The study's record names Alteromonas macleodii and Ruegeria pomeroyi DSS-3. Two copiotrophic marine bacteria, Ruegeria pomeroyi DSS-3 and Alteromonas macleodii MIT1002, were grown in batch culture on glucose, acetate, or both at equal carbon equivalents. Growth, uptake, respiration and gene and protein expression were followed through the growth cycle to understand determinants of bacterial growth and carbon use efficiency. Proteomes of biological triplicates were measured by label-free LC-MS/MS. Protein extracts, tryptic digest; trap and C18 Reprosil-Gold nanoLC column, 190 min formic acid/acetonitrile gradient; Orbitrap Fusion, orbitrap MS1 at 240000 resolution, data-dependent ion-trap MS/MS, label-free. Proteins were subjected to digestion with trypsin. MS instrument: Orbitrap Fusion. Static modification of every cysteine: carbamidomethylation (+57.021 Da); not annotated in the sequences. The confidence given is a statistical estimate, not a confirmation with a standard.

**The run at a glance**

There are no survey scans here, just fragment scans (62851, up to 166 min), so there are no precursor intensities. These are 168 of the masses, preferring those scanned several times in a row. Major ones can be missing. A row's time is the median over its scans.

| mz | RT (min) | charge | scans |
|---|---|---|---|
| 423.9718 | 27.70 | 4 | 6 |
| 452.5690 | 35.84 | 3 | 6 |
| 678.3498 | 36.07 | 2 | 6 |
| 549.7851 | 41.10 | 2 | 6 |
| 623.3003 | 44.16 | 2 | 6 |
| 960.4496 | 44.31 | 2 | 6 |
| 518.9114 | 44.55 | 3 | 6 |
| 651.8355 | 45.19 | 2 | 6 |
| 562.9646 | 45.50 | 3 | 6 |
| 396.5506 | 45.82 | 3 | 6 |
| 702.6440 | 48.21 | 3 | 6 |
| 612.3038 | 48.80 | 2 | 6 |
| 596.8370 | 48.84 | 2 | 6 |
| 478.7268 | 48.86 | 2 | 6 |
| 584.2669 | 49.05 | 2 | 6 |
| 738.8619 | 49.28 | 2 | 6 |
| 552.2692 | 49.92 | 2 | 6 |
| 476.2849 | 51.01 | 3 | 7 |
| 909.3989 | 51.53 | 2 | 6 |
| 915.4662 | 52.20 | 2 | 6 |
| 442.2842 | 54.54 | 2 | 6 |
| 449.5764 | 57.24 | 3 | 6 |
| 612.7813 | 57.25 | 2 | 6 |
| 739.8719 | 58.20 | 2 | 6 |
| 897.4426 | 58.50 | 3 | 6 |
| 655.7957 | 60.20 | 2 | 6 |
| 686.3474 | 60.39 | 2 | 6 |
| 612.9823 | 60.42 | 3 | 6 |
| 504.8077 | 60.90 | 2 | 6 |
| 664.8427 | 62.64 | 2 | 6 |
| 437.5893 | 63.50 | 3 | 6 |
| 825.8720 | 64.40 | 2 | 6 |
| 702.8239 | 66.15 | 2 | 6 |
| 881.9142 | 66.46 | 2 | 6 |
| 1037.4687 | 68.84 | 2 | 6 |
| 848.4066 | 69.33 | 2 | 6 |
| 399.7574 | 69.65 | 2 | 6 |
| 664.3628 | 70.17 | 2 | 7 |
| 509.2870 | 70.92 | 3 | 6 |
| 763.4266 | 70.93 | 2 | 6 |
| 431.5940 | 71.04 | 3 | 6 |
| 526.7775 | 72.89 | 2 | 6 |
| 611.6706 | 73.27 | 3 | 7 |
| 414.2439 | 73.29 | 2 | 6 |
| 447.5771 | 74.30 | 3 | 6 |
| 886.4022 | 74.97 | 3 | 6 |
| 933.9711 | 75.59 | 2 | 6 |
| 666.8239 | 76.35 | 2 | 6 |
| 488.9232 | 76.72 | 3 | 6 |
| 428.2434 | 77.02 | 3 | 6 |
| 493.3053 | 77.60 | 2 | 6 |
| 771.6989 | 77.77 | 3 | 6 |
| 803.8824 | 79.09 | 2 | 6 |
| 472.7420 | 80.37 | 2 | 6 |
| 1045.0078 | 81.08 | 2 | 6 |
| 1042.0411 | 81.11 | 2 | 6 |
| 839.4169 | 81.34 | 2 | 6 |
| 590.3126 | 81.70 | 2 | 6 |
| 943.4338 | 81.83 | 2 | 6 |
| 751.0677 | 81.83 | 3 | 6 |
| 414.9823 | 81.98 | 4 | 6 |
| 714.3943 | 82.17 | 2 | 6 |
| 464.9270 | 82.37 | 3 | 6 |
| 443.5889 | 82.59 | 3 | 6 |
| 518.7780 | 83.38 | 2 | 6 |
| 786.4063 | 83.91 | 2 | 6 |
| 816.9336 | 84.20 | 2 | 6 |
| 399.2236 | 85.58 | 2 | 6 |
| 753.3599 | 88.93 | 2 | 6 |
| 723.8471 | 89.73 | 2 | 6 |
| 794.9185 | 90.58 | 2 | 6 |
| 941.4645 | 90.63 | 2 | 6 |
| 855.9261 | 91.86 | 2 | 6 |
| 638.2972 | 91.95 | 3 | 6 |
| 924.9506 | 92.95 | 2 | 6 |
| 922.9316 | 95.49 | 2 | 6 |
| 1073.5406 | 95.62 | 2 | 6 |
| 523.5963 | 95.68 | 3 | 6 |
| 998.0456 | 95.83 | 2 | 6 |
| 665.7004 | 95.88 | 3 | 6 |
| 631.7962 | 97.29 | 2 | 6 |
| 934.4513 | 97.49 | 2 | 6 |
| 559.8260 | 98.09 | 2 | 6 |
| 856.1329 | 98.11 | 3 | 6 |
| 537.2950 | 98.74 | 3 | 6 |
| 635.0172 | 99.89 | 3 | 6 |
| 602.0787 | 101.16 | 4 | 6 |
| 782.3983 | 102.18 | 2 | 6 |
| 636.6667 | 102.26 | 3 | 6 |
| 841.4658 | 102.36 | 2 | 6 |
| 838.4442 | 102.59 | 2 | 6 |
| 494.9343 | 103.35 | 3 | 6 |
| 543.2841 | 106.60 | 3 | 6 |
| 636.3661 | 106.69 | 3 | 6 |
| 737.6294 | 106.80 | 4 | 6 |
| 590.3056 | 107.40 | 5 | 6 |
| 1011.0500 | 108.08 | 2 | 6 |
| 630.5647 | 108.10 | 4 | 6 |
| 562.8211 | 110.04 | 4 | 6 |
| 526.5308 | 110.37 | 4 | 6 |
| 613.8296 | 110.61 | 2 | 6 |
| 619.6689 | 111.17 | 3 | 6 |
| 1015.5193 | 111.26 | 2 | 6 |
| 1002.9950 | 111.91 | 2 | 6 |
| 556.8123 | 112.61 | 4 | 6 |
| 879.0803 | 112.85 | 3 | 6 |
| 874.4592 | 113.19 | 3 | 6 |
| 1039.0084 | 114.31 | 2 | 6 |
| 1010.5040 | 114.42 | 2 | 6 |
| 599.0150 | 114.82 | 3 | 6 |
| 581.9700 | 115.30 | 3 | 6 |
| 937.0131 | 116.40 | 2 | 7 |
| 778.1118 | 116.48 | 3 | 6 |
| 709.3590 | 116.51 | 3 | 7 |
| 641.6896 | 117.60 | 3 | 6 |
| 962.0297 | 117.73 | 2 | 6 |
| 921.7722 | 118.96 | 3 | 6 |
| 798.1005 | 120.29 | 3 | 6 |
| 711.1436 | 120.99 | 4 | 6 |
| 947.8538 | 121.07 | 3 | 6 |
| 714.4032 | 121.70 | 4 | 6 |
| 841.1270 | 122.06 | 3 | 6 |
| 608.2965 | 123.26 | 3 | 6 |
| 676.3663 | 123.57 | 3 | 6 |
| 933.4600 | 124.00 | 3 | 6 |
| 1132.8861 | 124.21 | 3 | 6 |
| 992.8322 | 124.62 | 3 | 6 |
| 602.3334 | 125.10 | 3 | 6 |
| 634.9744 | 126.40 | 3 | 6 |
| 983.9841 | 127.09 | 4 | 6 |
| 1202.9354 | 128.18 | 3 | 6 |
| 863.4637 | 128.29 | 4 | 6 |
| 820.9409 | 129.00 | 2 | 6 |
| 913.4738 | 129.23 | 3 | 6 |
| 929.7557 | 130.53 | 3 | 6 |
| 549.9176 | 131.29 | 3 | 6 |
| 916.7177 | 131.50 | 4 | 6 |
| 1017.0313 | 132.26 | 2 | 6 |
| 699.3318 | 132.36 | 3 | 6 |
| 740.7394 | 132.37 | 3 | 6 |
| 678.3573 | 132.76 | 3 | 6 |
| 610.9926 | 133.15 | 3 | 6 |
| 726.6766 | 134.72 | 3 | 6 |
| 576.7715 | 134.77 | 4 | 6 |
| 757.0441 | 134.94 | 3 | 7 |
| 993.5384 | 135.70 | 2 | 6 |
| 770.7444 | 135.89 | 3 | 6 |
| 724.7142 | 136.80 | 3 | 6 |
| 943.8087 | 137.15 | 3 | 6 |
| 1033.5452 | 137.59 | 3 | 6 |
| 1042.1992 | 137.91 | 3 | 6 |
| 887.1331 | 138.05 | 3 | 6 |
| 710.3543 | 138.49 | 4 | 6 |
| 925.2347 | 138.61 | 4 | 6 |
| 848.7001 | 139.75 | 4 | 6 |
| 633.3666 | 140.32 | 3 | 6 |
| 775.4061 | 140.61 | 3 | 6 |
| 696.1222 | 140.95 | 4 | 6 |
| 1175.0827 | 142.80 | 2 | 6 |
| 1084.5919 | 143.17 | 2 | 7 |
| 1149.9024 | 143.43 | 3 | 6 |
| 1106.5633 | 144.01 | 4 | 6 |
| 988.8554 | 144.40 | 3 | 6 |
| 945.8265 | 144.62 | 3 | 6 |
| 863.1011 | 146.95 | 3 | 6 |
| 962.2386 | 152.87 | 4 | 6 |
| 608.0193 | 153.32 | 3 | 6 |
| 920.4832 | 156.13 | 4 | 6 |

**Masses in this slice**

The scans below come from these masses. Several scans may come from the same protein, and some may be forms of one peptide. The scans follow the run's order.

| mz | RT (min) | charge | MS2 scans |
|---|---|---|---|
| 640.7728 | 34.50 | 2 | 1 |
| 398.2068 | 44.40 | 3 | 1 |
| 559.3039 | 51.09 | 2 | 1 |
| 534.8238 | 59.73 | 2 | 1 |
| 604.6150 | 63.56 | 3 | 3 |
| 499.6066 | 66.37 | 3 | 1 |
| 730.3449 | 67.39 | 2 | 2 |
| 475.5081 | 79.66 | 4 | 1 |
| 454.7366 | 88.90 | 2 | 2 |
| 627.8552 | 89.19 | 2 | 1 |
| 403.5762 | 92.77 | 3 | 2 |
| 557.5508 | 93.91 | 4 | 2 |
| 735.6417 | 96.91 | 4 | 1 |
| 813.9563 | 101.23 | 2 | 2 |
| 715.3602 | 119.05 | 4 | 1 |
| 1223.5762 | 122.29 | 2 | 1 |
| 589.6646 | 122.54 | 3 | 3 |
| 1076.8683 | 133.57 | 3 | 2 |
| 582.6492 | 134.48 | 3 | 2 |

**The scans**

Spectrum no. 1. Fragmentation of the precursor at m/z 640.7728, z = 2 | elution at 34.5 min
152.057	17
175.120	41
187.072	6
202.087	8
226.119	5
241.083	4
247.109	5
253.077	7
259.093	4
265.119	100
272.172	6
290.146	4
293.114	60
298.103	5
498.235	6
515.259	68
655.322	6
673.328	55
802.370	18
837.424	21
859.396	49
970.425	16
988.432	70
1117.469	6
Shortlist: none found

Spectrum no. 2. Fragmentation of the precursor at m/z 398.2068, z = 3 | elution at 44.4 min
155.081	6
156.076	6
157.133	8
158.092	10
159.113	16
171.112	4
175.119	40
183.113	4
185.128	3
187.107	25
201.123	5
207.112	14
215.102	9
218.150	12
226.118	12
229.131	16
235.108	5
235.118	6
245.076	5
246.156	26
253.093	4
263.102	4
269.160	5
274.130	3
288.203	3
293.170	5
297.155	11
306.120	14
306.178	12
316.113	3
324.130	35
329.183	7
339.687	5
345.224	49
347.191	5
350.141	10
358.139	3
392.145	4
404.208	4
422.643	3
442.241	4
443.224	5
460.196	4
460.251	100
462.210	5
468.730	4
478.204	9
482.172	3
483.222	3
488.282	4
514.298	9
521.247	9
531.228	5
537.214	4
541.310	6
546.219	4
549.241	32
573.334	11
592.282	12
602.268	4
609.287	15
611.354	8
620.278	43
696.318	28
Shortlist:
* ADHPGAAIDVAR [high, 99%]
Protein: TPR/sulfotransferase domain protein (SPO2903, Q5LPE5)
Peak labels:
155.081 → int PG
157.133 → int AI-CO
158.092 → y1-NH3+
171.112 → int VA
175.119 → y1+
185.128 → int AI
187.107 → int DV-CO
215.102 → int DV
226.118 → int PGA
229.131 → y2-NH3+
235.118 → int HP
246.156 → y2+
253.093 → int DH
297.155 → int PGAA
306.120 → b3-H2O+
324.130 → b3+
345.224 → y3+
442.241 → y4-H2O+
443.224 → y4-NH3+
460.196 → b5-H2O+
460.251 → y4+
478.204 → b5+
521.247 → a6+
531.228 → b6-H2O+
549.241 → b6+
573.334 → y5+
592.282 → a7+
602.268 → b7-H2O+
620.278 → b7+

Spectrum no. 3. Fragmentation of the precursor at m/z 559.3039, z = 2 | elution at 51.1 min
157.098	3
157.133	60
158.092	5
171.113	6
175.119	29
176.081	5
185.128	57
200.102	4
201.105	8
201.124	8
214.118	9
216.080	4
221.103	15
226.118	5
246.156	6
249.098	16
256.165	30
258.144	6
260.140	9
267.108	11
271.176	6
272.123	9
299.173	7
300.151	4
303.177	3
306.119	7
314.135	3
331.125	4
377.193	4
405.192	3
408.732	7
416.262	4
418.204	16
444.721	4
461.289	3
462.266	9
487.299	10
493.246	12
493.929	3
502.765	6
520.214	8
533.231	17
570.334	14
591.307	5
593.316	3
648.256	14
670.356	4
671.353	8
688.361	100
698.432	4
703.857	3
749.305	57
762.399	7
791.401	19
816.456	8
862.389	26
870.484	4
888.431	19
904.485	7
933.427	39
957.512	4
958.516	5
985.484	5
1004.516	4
Shortlist:
* LGMKPESLSR [high, 99%]
Protein: Cyclic nucleotide-binding protein (SPOA0323, Q5LKQ8)
Peak labels:
158.092 → y1-NH3+
171.113 → b2+
175.119 → y1+
314.135 → int PES
408.732 → y7++
462.266 → y4+
502.765 → y9++
591.307 → y5+
670.356 → y6-H2O+
688.361 → y6+
816.456 → y7+
1004.516 → y9+
Likely also present: ALAITDDNER, charge 2, m/z 559.28; its peaks: b2+ 185.128, b3+ 256.165, y3+ 418.204, y4+ 533.231, y5+ 648.256, y6+ 749.305, y7+ 862.389, y8+ 933.427

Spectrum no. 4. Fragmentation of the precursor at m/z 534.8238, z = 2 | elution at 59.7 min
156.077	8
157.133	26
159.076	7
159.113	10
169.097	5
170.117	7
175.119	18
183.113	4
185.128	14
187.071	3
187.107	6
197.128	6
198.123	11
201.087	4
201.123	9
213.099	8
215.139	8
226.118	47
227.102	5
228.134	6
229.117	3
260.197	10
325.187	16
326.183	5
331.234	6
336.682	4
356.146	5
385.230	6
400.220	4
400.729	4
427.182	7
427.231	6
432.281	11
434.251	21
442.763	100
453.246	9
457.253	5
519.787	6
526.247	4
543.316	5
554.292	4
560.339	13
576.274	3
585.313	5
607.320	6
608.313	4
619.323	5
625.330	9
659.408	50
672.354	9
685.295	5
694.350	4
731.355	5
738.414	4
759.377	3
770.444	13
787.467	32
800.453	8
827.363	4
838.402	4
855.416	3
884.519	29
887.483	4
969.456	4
Shortlist:
* LAPQVQTALK [high, 99%]
Protein: TPR/sulfotransferase domain protein (SPO2903, Q5LPE5)
Peak labels:
157.133 → a2+
169.097 → int AP
185.128 → b2+
198.123 → int PQ-CO
226.118 → int PQ
228.134 → int QV
260.197 → y2+
325.187 → int PQV
331.234 → y3+
385.230 → y7-H2O++
400.220 → int VQTA
432.281 → y4+
434.251 → y8-NH3++
442.763 → y8++
453.246 → int PQVQ
543.316 → y5-NH3+
554.292 → int PQVQT
560.339 → y5+
625.330 → int PQVQTA
659.408 → y6+
738.414 → b7+
770.444 → y7-NH3+
787.467 → y7+
884.519 → y8+

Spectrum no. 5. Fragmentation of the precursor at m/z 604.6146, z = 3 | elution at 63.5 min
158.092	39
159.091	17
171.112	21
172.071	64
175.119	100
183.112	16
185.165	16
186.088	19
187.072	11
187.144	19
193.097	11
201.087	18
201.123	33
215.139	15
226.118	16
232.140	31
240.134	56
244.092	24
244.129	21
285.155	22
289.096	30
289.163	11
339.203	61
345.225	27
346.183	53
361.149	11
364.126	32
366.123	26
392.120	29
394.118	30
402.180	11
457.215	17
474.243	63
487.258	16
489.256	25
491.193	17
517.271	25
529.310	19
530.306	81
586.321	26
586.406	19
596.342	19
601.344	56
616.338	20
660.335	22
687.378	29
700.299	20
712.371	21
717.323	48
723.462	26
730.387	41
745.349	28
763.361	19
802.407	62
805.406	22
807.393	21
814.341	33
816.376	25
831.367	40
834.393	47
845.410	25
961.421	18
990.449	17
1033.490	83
Shortlist:
* KDFVDGTAFNNEQGNR [high, 99%]
Protein: Elongation factor P (SPO1243, Q5LU16)
Peak labels:
158.092 → y1-NH3+
175.119 → y1+
226.118 → b2-H2O+
244.129 → b2+
289.163 → y2+
346.183 → y3+
457.215 → y4-NH3+
474.243 → y4+
700.299 → y6-NH3+
717.323 → y6+
745.349 → b7-H2O+
763.361 → b7+
814.341 → y7-NH3+
816.376 → b8-H2O+
831.367 → y7+
834.393 → b8+
961.421 → y8-NH3+
Likely also present: ADGYDAVNLDR, charge 2, m/z 604.78; its peaks: b2+ 187.072, b3+ 244.092, y4+ 517.271, y5+ 616.338, y6+ 687.378, y7+ 802.407

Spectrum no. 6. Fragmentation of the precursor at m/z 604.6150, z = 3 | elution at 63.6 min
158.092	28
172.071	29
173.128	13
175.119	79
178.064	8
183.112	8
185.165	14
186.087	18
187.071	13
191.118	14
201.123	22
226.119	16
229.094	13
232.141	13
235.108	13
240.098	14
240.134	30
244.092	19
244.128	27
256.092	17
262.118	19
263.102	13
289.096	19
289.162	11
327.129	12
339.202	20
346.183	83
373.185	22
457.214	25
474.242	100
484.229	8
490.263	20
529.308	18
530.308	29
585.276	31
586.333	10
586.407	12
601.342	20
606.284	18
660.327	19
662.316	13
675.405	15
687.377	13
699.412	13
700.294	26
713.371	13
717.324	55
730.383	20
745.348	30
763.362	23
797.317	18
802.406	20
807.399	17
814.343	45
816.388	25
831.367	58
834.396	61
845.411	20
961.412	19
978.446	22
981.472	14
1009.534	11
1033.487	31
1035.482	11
The same precursor as scan 5 and at about the same time. Shared peaks include scan 5's b7+, b8+, y1+, y2+, y3+, y4+, y6+ and y7+.
Shortlist:
* KDFVDGTAFNNEQGNR [high, 99%]
Protein: Elongation factor P (SPO1243, Q5LU16)
Peak labels:
158.092 → y1-NH3+
172.071 → int GN
175.119 → y1+
186.087 → int QG
226.119 → b2-H2O+
229.094 → int NN
235.108 → int DF-CO
244.092 → int NE
244.128 → b2+
262.118 → int FN
263.102 → int DF
289.162 → y2+
346.183 → y3+
373.185 → b3-H2O+
457.214 → y4-NH3+
474.242 → y4+
490.263 → b4+
585.276 → y5-H2O+
662.316 → b6+
700.294 → y6-NH3+
717.324 → y6+
745.348 → b7-H2O+
763.362 → b7+
814.343 → y7-NH3+
816.388 → b8-H2O+
831.367 → y7+
834.396 → b8+
961.412 → y8-NH3+
978.446 → y8+
981.472 → b9+

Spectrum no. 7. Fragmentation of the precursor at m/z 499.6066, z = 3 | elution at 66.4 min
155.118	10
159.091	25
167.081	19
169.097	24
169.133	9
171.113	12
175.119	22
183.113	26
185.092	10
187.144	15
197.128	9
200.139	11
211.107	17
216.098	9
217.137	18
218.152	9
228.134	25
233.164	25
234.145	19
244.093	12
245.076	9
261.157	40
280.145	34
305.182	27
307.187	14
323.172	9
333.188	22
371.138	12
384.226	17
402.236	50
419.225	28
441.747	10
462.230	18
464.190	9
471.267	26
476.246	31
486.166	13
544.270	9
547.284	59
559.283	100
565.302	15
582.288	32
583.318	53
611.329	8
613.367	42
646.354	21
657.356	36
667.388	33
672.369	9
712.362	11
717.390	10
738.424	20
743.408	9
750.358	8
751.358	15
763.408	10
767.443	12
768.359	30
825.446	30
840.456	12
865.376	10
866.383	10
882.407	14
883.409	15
Shortlist:
* KGEAASLPALPEGTR [high, 99%]
Protein: TPR/sulfotransferase domain protein (SPO2903, Q5LPE5)
Peak labels:
169.097 → b2-NH3+
175.119 → y1+
185.092 → b4-NH3++
280.145 → y5++
333.188 → y3+
462.230 → y4+
544.270 → b6+
559.283 → y5+
583.318 → y12-NH3++
611.329 → b13++
657.356 → b7+
672.369 → y6+
743.408 → y7+
825.446 → b9+
840.456 → y8+
Likely also present: EMQDEFAVASQNK, charge 3, m/z 499.56; its peaks: y2+ 261.157, y4+ 476.246, y5+ 547.284, y6+ 646.354, y7+ 717.390

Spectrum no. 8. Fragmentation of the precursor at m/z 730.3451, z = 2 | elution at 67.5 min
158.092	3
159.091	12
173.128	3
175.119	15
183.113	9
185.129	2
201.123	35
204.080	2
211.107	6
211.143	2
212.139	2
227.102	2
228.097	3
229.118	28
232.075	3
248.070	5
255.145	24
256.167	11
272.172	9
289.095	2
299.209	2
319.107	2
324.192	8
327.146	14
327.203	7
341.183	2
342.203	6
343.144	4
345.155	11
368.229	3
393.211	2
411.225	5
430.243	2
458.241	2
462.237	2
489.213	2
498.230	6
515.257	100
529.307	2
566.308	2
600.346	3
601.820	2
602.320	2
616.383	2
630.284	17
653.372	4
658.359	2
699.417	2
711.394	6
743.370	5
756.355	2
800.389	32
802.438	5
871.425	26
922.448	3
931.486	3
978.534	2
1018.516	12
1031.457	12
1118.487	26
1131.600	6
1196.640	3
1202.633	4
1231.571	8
Shortlist:
* EVLSCAGIDPNER [high, 99%]
Protein: Elongation factor P (SPO1243, Q5LU16)
Peak labels:
158.092 → y1-NH3+
175.119 → y1+
201.123 → a2+
204.080 → int CA-CO
211.107 → b2-H2O+
229.118 → b2+
232.075 → int CA
248.070 → int SC
289.095 → int CAG
319.107 → int SCA
324.192 → b3-H2O+
342.203 → b3+
411.225 → b4-H2O+
498.230 → y4-NH3+
515.257 → y4+
630.284 → y5+
743.370 → y6+
800.389 → y7+
871.425 → y8+
1031.457 → y9+
1118.487 → y10+
1231.571 → y11+
Likely also present: AALALSEGEKEALR, charge 2, m/z 729.40; its peaks: b3+ 256.167, b4+ 327.203, y7+ 802.438, y8+ 931.486, y9+ 1018.516, y10+ 1131.600, y11+ 1202.633

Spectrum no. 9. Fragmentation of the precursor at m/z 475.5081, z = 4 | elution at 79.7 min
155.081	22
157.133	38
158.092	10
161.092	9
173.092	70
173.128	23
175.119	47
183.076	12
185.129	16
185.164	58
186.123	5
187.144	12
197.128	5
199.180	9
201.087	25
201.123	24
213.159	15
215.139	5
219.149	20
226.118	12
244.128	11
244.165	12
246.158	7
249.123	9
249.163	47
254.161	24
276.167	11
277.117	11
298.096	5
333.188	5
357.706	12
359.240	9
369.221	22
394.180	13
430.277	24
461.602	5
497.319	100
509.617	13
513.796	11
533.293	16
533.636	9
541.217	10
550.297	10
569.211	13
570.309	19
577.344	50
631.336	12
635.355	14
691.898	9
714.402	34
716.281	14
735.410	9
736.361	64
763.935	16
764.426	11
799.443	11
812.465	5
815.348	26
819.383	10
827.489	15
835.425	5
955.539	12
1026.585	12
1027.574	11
Shortlist:
* TAEAGSLDKAQLHFALAR [high, 99%]
Protein: TPR/sulfotransferase domain protein (SPO2903, Q5LPE5)
Peak labels:
155.081 → b2-H2O+
158.092 → y1-NH3+
173.092 → b2+
175.119 → y1+
246.158 → y2+
357.706 → y6++
359.240 → y3+
430.277 → y4+
461.602 → y12+++
509.617 → y14+++
513.796 → y9++
533.293 → y15+++
577.344 → y5+
635.355 → y11++
691.898 → y12++
714.402 → y6+
735.410 → y13++
799.443 → y15++
827.489 → y7+
955.539 → y8+
1026.585 → y9+

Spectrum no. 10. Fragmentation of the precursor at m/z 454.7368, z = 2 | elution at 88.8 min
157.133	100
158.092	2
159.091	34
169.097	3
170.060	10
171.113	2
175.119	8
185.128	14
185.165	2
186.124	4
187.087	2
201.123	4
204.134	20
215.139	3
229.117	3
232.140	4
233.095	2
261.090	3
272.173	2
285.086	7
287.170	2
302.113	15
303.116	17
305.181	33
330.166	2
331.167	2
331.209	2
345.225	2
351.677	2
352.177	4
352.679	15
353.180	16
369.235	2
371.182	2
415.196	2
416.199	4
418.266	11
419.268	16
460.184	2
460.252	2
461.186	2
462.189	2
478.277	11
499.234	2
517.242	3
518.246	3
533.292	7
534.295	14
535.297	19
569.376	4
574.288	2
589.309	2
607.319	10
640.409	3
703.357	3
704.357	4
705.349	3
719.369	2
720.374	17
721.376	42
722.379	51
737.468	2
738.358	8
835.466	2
Shortlist:
* GLMEFVGR [fairly high, 90%]
Protein: Elongation factor P (SPO1243, Q5LU16)
Peak labels:
158.092 → y1-NH3+
171.113 → b2+
175.119 → y1+
232.140 → y2+
331.209 → y3+
478.277 → y4+
589.309 → y5-H2O+
607.319 → y5+
738.358 → y6+

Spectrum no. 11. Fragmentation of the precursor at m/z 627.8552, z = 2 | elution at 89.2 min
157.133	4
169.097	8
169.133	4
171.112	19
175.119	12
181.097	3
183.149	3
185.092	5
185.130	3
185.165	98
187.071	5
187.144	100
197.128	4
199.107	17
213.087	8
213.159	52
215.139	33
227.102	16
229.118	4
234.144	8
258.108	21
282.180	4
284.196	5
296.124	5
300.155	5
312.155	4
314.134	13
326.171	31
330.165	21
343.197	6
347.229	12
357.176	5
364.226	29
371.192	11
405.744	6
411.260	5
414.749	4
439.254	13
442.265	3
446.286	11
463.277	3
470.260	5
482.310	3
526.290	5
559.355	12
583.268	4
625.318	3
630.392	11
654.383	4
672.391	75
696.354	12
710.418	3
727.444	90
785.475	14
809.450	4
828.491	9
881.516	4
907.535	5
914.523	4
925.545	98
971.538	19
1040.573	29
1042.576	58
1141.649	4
Shortlist:
* TLDPTPALSALR [high, 99%]
Protein: TPR/sulfotransferase domain protein (SPO2903, Q5LPE5)
Peak labels:
169.097 → int PA
171.112 → int PT-CO
175.119 → y1+
181.097 → int PT-H2O
185.092 → int DP-CO
187.144 → a2+
197.128 → b2-H2O+
199.107 → int PT
213.087 → int DP
215.139 → b2+
229.118 → int LD
282.180 → int PAL
296.124 → int DPT-H2O
312.155 → b3-H2O+
314.134 → int DPT
326.171 → int LDP
330.165 → b3+
343.197 → int ALSA
364.226 → y7++
405.744 → y8-H2O++
414.749 → y8++
463.277 → y9++
559.355 → y5+
625.318 → b6+
630.392 → y6+
696.354 → b7+
710.418 → y7-NH3+
727.444 → y7+
828.491 → y8+
907.535 → y9-H2O+
925.545 → y9+
1040.573 → y10+
Likely also present: IVAGEIPEVLSK, charge 2, m/z 627.87; its peaks: b2+ 213.159, y2+ 234.144, b3+ 284.196, y3+ 347.229, b5+ 470.260, y6+ 672.391, y7+ 785.475, y8+ 914.523, y9+ 971.538, y10+ 1042.576, y11+ 1141.649

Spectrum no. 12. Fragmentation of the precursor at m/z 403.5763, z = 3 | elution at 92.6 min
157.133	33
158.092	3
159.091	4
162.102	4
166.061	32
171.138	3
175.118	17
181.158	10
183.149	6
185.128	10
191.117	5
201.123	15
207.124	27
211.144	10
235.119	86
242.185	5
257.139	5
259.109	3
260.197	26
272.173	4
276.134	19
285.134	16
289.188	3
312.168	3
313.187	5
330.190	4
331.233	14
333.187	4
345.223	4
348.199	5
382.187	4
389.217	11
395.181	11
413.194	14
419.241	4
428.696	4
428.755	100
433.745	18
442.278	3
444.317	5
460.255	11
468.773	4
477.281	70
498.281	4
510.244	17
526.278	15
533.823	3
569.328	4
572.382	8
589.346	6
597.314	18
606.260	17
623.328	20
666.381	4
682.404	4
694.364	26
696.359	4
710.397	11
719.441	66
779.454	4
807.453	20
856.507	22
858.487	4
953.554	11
Shortlist:
* AALPHFQLALK [high, 99%]
Protein: TPR/sulfotransferase domain protein (SPO2903, Q5LPE5)
Peak labels:
242.185 → y2-H2O+
260.197 → y2+
313.187 → int QLA
331.233 → y3+
382.187 → int PHF
389.217 → int FQL
413.194 → int HFQ
419.241 → int ALPH
428.755 → y7++
444.317 → y4+
460.255 → int FQLA
477.281 → y8++
510.244 → int PHFQ
526.278 → int HFQL
533.823 → y9++
623.328 → int PHFQL
694.364 → int PHFQLA
719.441 → y6+
856.507 → y7+
953.554 → y8+

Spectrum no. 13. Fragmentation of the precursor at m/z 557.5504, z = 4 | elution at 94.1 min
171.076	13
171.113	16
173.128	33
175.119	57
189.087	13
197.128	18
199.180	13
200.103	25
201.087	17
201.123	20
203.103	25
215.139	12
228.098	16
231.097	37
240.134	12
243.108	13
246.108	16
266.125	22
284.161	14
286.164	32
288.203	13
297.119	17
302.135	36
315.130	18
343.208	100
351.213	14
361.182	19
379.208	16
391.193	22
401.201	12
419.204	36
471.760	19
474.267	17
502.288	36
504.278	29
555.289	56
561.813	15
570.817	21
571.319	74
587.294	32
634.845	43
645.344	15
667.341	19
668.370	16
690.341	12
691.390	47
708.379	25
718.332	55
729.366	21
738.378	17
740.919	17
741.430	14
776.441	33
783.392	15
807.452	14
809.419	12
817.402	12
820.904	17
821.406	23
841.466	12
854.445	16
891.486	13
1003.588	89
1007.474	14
Shortlist:
* SGTSLTEAVLGAHPVVHPLGER [high, 99%]
Protein: TPR/sulfotransferase domain protein (SPO2903, Q5LPE5)
Peak labels:
175.119 → y1+
228.098 → b3-H2O+
246.108 → b3+
266.125 → int GAH
286.164 → y5++
302.135 → int TEA
315.130 → b4-H2O+
361.182 → y3+
379.208 → int LGAH
401.201 → int TEAV
474.267 → y4+
502.288 → y9++
561.813 → y10-H2O++
570.817 → y10++
571.319 → y5+
634.845 → y12++
691.390 → y13++
708.379 → y6+
740.919 → y14++
776.441 → y15++
807.452 → y7+
891.486 → y17++

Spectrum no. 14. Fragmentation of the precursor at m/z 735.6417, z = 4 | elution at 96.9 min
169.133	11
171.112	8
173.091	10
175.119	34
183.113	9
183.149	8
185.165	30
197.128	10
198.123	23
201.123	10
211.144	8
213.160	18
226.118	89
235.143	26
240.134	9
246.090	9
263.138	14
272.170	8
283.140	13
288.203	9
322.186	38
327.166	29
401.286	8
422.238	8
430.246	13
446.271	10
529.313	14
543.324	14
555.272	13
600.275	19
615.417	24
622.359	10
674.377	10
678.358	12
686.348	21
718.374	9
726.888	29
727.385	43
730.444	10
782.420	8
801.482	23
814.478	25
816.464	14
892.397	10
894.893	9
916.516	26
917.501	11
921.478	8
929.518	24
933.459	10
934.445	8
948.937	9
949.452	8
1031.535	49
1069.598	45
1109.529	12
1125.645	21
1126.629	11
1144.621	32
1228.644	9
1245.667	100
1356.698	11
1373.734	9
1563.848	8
Shortlist: none found
Several fragments fit a peptide of similar m/z: PQTLDDADLTILR, charge 2, m/z 735.89; its peaks: y1+ 175.119, b2+ 226.118, y2+ 288.203, b3+ 327.166, y3+ 401.286, y5+ 615.417, y6+ 730.444, y7+ 801.482, y8+ 916.516, y9+ 1031.535, y10+ 1144.621, y11+ 1245.667, y12+ 1373.734

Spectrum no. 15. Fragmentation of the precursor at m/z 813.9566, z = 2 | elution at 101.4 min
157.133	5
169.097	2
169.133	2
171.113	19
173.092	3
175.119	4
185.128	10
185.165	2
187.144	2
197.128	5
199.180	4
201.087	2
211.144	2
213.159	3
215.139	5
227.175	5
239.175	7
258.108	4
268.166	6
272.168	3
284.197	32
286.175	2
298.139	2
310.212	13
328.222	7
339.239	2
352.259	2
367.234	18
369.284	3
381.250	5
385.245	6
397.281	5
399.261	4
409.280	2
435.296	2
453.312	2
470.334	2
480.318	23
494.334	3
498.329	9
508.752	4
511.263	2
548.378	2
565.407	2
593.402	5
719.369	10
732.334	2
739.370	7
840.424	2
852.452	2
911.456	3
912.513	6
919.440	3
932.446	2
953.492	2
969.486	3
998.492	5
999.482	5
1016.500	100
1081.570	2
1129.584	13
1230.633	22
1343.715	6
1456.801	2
Shortlist:
* AVLLTLPAEGRLDTAS [fairly high, 90%]
Protein: DUF599 domain-containing protein (SPO3477, Q5LMT5)
Peak labels:
169.097 → int PA
171.113 → b2+
173.092 → int TA
185.165 → int VL-CO
187.144 → int LT-CO
197.128 → int LT-H2O
199.180 → int LL-CO
201.087 → int AE
211.144 → int LP
213.159 → int VL
215.139 → int LT
227.175 → int LL
258.108 → int AEG
284.197 → b3+
298.139 → int PAE
310.212 → int LLT-H2O
328.222 → int LLT
369.284 → a4+
397.281 → b4+
470.334 → a5+
480.318 → b5-H2O+
498.329 → b5+
508.752 → y10++
511.263 → int PAEGR
593.402 → b6-H2O+
719.369 → y7+
919.440 → y9+
998.492 → y10-H2O+
999.482 → y10-NH3+
1016.500 → y10+
1129.584 → y11+
1230.633 → y12+
1343.715 → y13+
1456.801 → y14+

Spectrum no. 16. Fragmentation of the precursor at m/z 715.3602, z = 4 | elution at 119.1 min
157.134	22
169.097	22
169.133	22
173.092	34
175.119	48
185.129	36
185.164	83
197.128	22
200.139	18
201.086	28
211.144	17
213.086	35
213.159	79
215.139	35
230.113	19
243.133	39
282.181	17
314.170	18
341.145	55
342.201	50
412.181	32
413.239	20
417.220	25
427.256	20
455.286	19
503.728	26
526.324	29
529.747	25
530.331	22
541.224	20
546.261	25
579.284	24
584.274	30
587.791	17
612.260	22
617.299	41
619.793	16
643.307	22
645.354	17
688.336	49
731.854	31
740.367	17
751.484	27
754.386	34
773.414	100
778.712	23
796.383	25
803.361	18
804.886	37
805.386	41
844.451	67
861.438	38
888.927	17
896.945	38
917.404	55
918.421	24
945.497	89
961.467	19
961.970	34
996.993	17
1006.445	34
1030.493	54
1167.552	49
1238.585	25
Shortlist:
* VLEIAPDQAEALEQLAHLNDAAENQR [high, 99%]
Protein: TPR/sulfotransferase domain protein (SPO2903, Q5LPE5)
Peak labels:
157.134 → int IA-CO
169.097 → int AP
173.092 → int AE-CO
175.119 → y1+
185.129 → int IA
185.164 → a2+
201.086 → int AE
213.086 → int PD
213.159 → b2+
215.139 → int LE-CO
243.133 → int LE
282.181 → int IAP
314.170 → int EIA
341.145 → int PDQ
342.201 → b3+
412.181 → int APDQ
417.220 → y3+
427.256 → int LEIA
455.286 → b4+
526.324 → b5+
541.224 → int PDQAE
546.261 → y4+
584.274 → y10++
612.260 → int PDQAEA
617.299 → y5+
619.793 → y11++
688.336 → y6+
731.854 → y13-NH3++
740.367 → y13++
796.383 → y14-NH3++
803.361 → y7+
804.886 → y14++
805.386 → y14++ isotope
861.438 → y15++
896.945 → y16++
917.404 → y8+
961.467 → y17++
961.970 → y17++ isotope
996.993 → y18++
1030.493 → y9+
1167.552 → y10+
1238.585 → y11+

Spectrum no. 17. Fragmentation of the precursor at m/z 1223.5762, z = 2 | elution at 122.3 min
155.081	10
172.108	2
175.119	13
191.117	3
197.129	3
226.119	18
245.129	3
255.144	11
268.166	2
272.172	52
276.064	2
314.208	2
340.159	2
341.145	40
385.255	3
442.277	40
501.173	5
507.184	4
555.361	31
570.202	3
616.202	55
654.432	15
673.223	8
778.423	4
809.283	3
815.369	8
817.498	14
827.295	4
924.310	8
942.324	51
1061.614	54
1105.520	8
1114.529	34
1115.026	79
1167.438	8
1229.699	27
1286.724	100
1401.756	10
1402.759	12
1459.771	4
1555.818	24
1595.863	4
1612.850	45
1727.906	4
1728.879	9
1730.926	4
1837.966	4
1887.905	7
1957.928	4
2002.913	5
Shortlist:
* FAPGADCDGPGDGPAPFYVLGLPR [high, 99%]
Protein: TPR/sulfotransferase domain protein (SPO2903, Q5LPE5)
Peak labels:
155.081 → int PG
175.119 → y1+
191.117 → a2+
226.119 → int APG
245.129 → int PF
255.144 → y2-NH3+
268.166 → int GLP
272.172 → y2+
276.064 → int DC
341.145 → int PGAD
385.255 → y3+
442.277 → y4+
501.173 → int PGADC
555.361 → y5+
616.202 → int PGADCD
654.432 → y6+
778.423 → y15++
817.498 → y7+
1061.614 → y9+
1105.520 → y22-H2O++
1114.529 → y22++
1115.026 → y22++ isotope
1229.699 → y11+
1286.724 → y12+
1401.756 → y13+
1402.759 → y13+ isotope
1555.818 → y15+
1612.850 → y16+
1887.905 → y18+
2002.913 → y19+

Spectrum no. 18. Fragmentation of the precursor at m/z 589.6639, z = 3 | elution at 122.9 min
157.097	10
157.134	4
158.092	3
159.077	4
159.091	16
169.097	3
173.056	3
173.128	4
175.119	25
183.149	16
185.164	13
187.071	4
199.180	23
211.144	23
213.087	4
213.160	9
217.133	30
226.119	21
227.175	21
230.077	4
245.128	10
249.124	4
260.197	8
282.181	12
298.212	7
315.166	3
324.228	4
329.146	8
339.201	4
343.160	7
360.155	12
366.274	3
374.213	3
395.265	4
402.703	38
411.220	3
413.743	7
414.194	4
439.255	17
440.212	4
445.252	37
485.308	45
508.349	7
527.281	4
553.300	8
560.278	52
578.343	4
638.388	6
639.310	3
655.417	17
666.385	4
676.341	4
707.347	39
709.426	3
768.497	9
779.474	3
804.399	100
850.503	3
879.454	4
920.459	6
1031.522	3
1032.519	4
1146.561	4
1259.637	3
Shortlist:
* LLAPLIDGGLPFDAQAR [high, 99%]
Protein: TPR/sulfotransferase domain protein (SPO2903, Q5LPE5)
Peak labels:
158.092 → y1-NH3+
159.077 → int DA-CO
169.097 → int AP
173.056 → int DG
175.119 → y1+
183.149 → int PL-CO
187.071 → int DA
199.180 → a2+
211.144 → int PL
217.133 → int PF-CO
227.175 → b2+
230.077 → int DGG
245.128 → int PF
282.181 → int LAP
298.212 → b3+
324.228 → int PLI
343.160 → int IDGG
360.155 → int PFD
374.213 → y3+
395.265 → b4+
402.703 → y7++
439.255 → int PLID
445.252 → y4+
508.349 → b5+
553.300 → int PLIDGG
560.278 → y5+
707.347 → y6+
804.399 → y7+
850.503 → b9+
1031.522 → y10+
1032.519 → y10+ isotope
1146.561 → y11+
1259.637 → y12+

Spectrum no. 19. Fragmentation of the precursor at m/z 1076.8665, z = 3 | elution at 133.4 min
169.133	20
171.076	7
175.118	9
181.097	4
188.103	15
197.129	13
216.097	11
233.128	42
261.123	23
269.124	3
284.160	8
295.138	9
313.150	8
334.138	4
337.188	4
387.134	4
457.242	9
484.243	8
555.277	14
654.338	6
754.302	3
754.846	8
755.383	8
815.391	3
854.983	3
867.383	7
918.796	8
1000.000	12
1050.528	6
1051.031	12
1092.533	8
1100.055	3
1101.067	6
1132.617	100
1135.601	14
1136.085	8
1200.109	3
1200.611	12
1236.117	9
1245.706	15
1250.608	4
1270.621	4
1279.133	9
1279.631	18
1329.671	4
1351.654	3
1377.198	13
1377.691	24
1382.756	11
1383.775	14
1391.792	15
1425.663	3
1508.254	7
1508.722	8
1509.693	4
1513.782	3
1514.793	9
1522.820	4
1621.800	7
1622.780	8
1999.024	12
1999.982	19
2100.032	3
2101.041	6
Shortlist:
* NTPYPVSAEAVTPCEVMHIPSPVFVSLMR [fairly high, 90%]
Protein: Cyclic nucleotide-binding protein (SPOA0323, Q5LKQ8)
Peak labels:
175.118 → y1+
188.103 → a2+
216.097 → b2+
284.160 → int PVS
295.138 → b3-H2O+
313.150 → b3+
387.134 → int PCE
457.242 → int PYPV
484.243 → int PVSAE
555.277 → int PVSAEA
754.302 → int PCEVMH
1000.000 → y17++
1050.528 → y18++
1051.031 → y18++ isotope
1100.055 → y19++
1132.617 → y10+
1200.109 → y21++
1245.706 → y11+
1270.621 → y23-NH3++
1279.133 → y23++
1279.631 → y23++ isotope
1377.198 → y25++
1377.691 → y25++ isotope
1382.756 → y12+
1513.782 → y13+
1999.024 → y17+
2100.032 → y18+
2101.041 → y18+ isotope

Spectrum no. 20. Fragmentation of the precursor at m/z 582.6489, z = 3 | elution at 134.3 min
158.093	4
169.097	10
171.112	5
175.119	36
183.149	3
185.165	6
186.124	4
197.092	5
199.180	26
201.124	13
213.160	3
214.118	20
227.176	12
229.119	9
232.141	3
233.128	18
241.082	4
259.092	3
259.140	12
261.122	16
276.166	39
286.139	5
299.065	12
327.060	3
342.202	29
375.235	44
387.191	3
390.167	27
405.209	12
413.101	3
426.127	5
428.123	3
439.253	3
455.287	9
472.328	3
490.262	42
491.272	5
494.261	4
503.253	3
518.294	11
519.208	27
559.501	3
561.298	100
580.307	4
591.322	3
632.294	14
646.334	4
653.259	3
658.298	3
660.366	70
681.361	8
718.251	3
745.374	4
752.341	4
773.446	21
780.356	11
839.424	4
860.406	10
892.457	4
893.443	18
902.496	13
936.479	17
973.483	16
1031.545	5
Shortlist:
* ILDLPYEELVADVTR [high, 99%]
Protein: TPR/sulfotransferase domain protein (SPO2903, Q5LPE5)
Peak labels:
158.093 → y1-NH3+
171.112 → int VA
175.119 → y1+
185.165 → int LV-CO
199.180 → a2+
201.124 → int VT
213.160 → int LV
227.176 → b2+
229.119 → int LD
233.128 → int PY-CO
241.082 → int EE-H2O
259.092 → int EE
259.140 → y2-NH3+
261.122 → int PY
276.166 → y2+
286.139 → int VAD
342.202 → b3+
375.235 → y3+
390.167 → int PYE
439.253 → int LDLP
455.287 → b4+
490.262 → y4+
503.253 → int LPYE
519.208 → int PYEE
561.298 → y5+
632.294 → int PYEEL
646.334 → y11++
660.366 → y6+
773.446 → y7+
902.496 → y8+
973.483 → b8+
1031.545 → y9+

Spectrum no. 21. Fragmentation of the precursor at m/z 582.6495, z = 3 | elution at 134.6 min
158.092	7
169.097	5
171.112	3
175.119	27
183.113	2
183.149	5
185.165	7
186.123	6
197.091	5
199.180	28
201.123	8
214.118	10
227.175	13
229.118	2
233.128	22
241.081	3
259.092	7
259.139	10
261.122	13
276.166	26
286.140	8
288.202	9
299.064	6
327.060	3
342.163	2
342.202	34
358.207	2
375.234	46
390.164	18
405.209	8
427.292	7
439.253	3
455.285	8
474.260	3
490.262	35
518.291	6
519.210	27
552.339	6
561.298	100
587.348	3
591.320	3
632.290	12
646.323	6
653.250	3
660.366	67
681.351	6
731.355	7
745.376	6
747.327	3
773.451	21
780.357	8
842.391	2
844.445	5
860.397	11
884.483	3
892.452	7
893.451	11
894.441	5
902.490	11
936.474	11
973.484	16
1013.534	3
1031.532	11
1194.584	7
Same precursor as scan 20 and at about the same time. Recurring here: that scan's y3+, y4+, y5+, y6+, y7+, y8+, y9+ and y11++.
Shortlist:
* ILDLPYEELVADVTR [high, 99%]
Protein: TPR/sulfotransferase domain protein (SPO2903, Q5LPE5)
Peak labels:
158.092 → y1-NH3+
171.112 → int VA
175.119 → y1+
183.113 → int VT-H2O
199.180 → a2+
201.123 → int VT
227.175 → b2+
229.118 → int LD
233.128 → int PY-CO
241.081 → int EE-H2O
259.092 → int EE
259.139 → y2-NH3+
261.122 → int PY
276.166 → y2+
286.140 → int VAD
342.202 → b3+
358.207 → y3-NH3+
375.234 → y3+
390.164 → int PYE
427.292 → a4+
439.253 → int LDLP
455.285 → b4+
490.262 → y4+
519.210 → int PYEE
552.339 → b5+
561.298 → y5+
632.290 → int PYEEL
646.323 → y11++
660.366 → y6+
731.355 → int PYEELV
773.451 → y7+
844.445 → b7+
884.483 → y8-H2O+
902.490 → y8+
973.484 → b8+
1013.534 → y9-H2O+
1031.532 → y9+

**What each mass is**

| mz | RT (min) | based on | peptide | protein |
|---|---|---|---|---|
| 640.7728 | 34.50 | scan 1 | not assigned | - |
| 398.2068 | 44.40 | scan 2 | ADHPGAAIDVAR | TPR/sulfotransferase domain protein (Q5LPE5) |
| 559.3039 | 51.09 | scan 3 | LGMKPESLSR | Cyclic nucleotide-binding protein (Q5LKQ8) |
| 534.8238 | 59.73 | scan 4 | LAPQVQTALK | TPR/sulfotransferase domain protein (Q5LPE5) |
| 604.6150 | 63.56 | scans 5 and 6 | KDFVDGTAFNNEQGNR | Elongation factor P (Q5LU16) |
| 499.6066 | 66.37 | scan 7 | KGEAASLPALPEGTR | TPR/sulfotransferase domain protein (Q5LPE5) |
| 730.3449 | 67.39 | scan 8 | EVLSCAGIDPNER | Elongation factor P (Q5LU16) |
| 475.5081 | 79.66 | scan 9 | TAEAGSLDKAQLHFALAR | TPR/sulfotransferase domain protein (Q5LPE5) |
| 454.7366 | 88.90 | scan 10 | GLMEFVGR | Elongation factor P (Q5LU16) |
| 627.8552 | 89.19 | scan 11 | TLDPTPALSALR | TPR/sulfotransferase domain protein (Q5LPE5) |
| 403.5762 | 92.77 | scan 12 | AALPHFQLALK | TPR/sulfotransferase domain protein (Q5LPE5) |
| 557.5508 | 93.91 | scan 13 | SGTSLTEAVLGAHPVVHPLGER | TPR/sulfotransferase domain protein (Q5LPE5) |
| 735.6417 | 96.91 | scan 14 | not assigned | - |
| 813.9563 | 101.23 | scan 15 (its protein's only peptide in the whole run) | AVLLTLPAEGRLDTAS | DUF599 domain-containing protein (Q5LMT5) (rests on one peptide) |
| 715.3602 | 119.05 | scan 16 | VLEIAPDQAEALEQLAHLNDAAENQR | TPR/sulfotransferase domain protein (Q5LPE5) |
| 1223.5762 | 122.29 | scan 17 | FAPGADCDGPGDGPAPFYVLGLPR | TPR/sulfotransferase domain protein (Q5LPE5) |
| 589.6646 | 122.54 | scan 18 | LLAPLIDGGLPFDAQAR | TPR/sulfotransferase domain protein (Q5LPE5) |
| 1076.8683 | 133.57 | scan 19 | NTPYPVSAEAVTPCEVMHIPSPVFVSLMR | Cyclic nucleotide-binding protein (Q5LKQ8) |
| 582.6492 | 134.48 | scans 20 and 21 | ILDLPYEELVADVTR | TPR/sulfotransferase domain protein (Q5LPE5) |

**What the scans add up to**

- Scans 2, 4, 7, 9, 11, 12, 13, 16, 17, 18, 20 and 21: 11 peptides of TPR/sulfotransferase domain protein (SPO2903, Q5LPE5). These scans cover residues 2-13, 53-63, 184-195, 231-284, 328-373, 379-395, 400-414 and 494-508 of its 582 residues.
- Scans 3 and 19: 2 peptides of Cyclic nucleotide-binding protein (SPOA0323, Q5LKQ8). These scans cover residues 91-119 and 185-194 of its 234 residues.
- Scans 5, 6, 8 and 10: 3 peptides of Elongation factor P (SPO1243, Q5LU16). These scans cover residues 76-91, 132-144 and 148-155 of its 179 residues.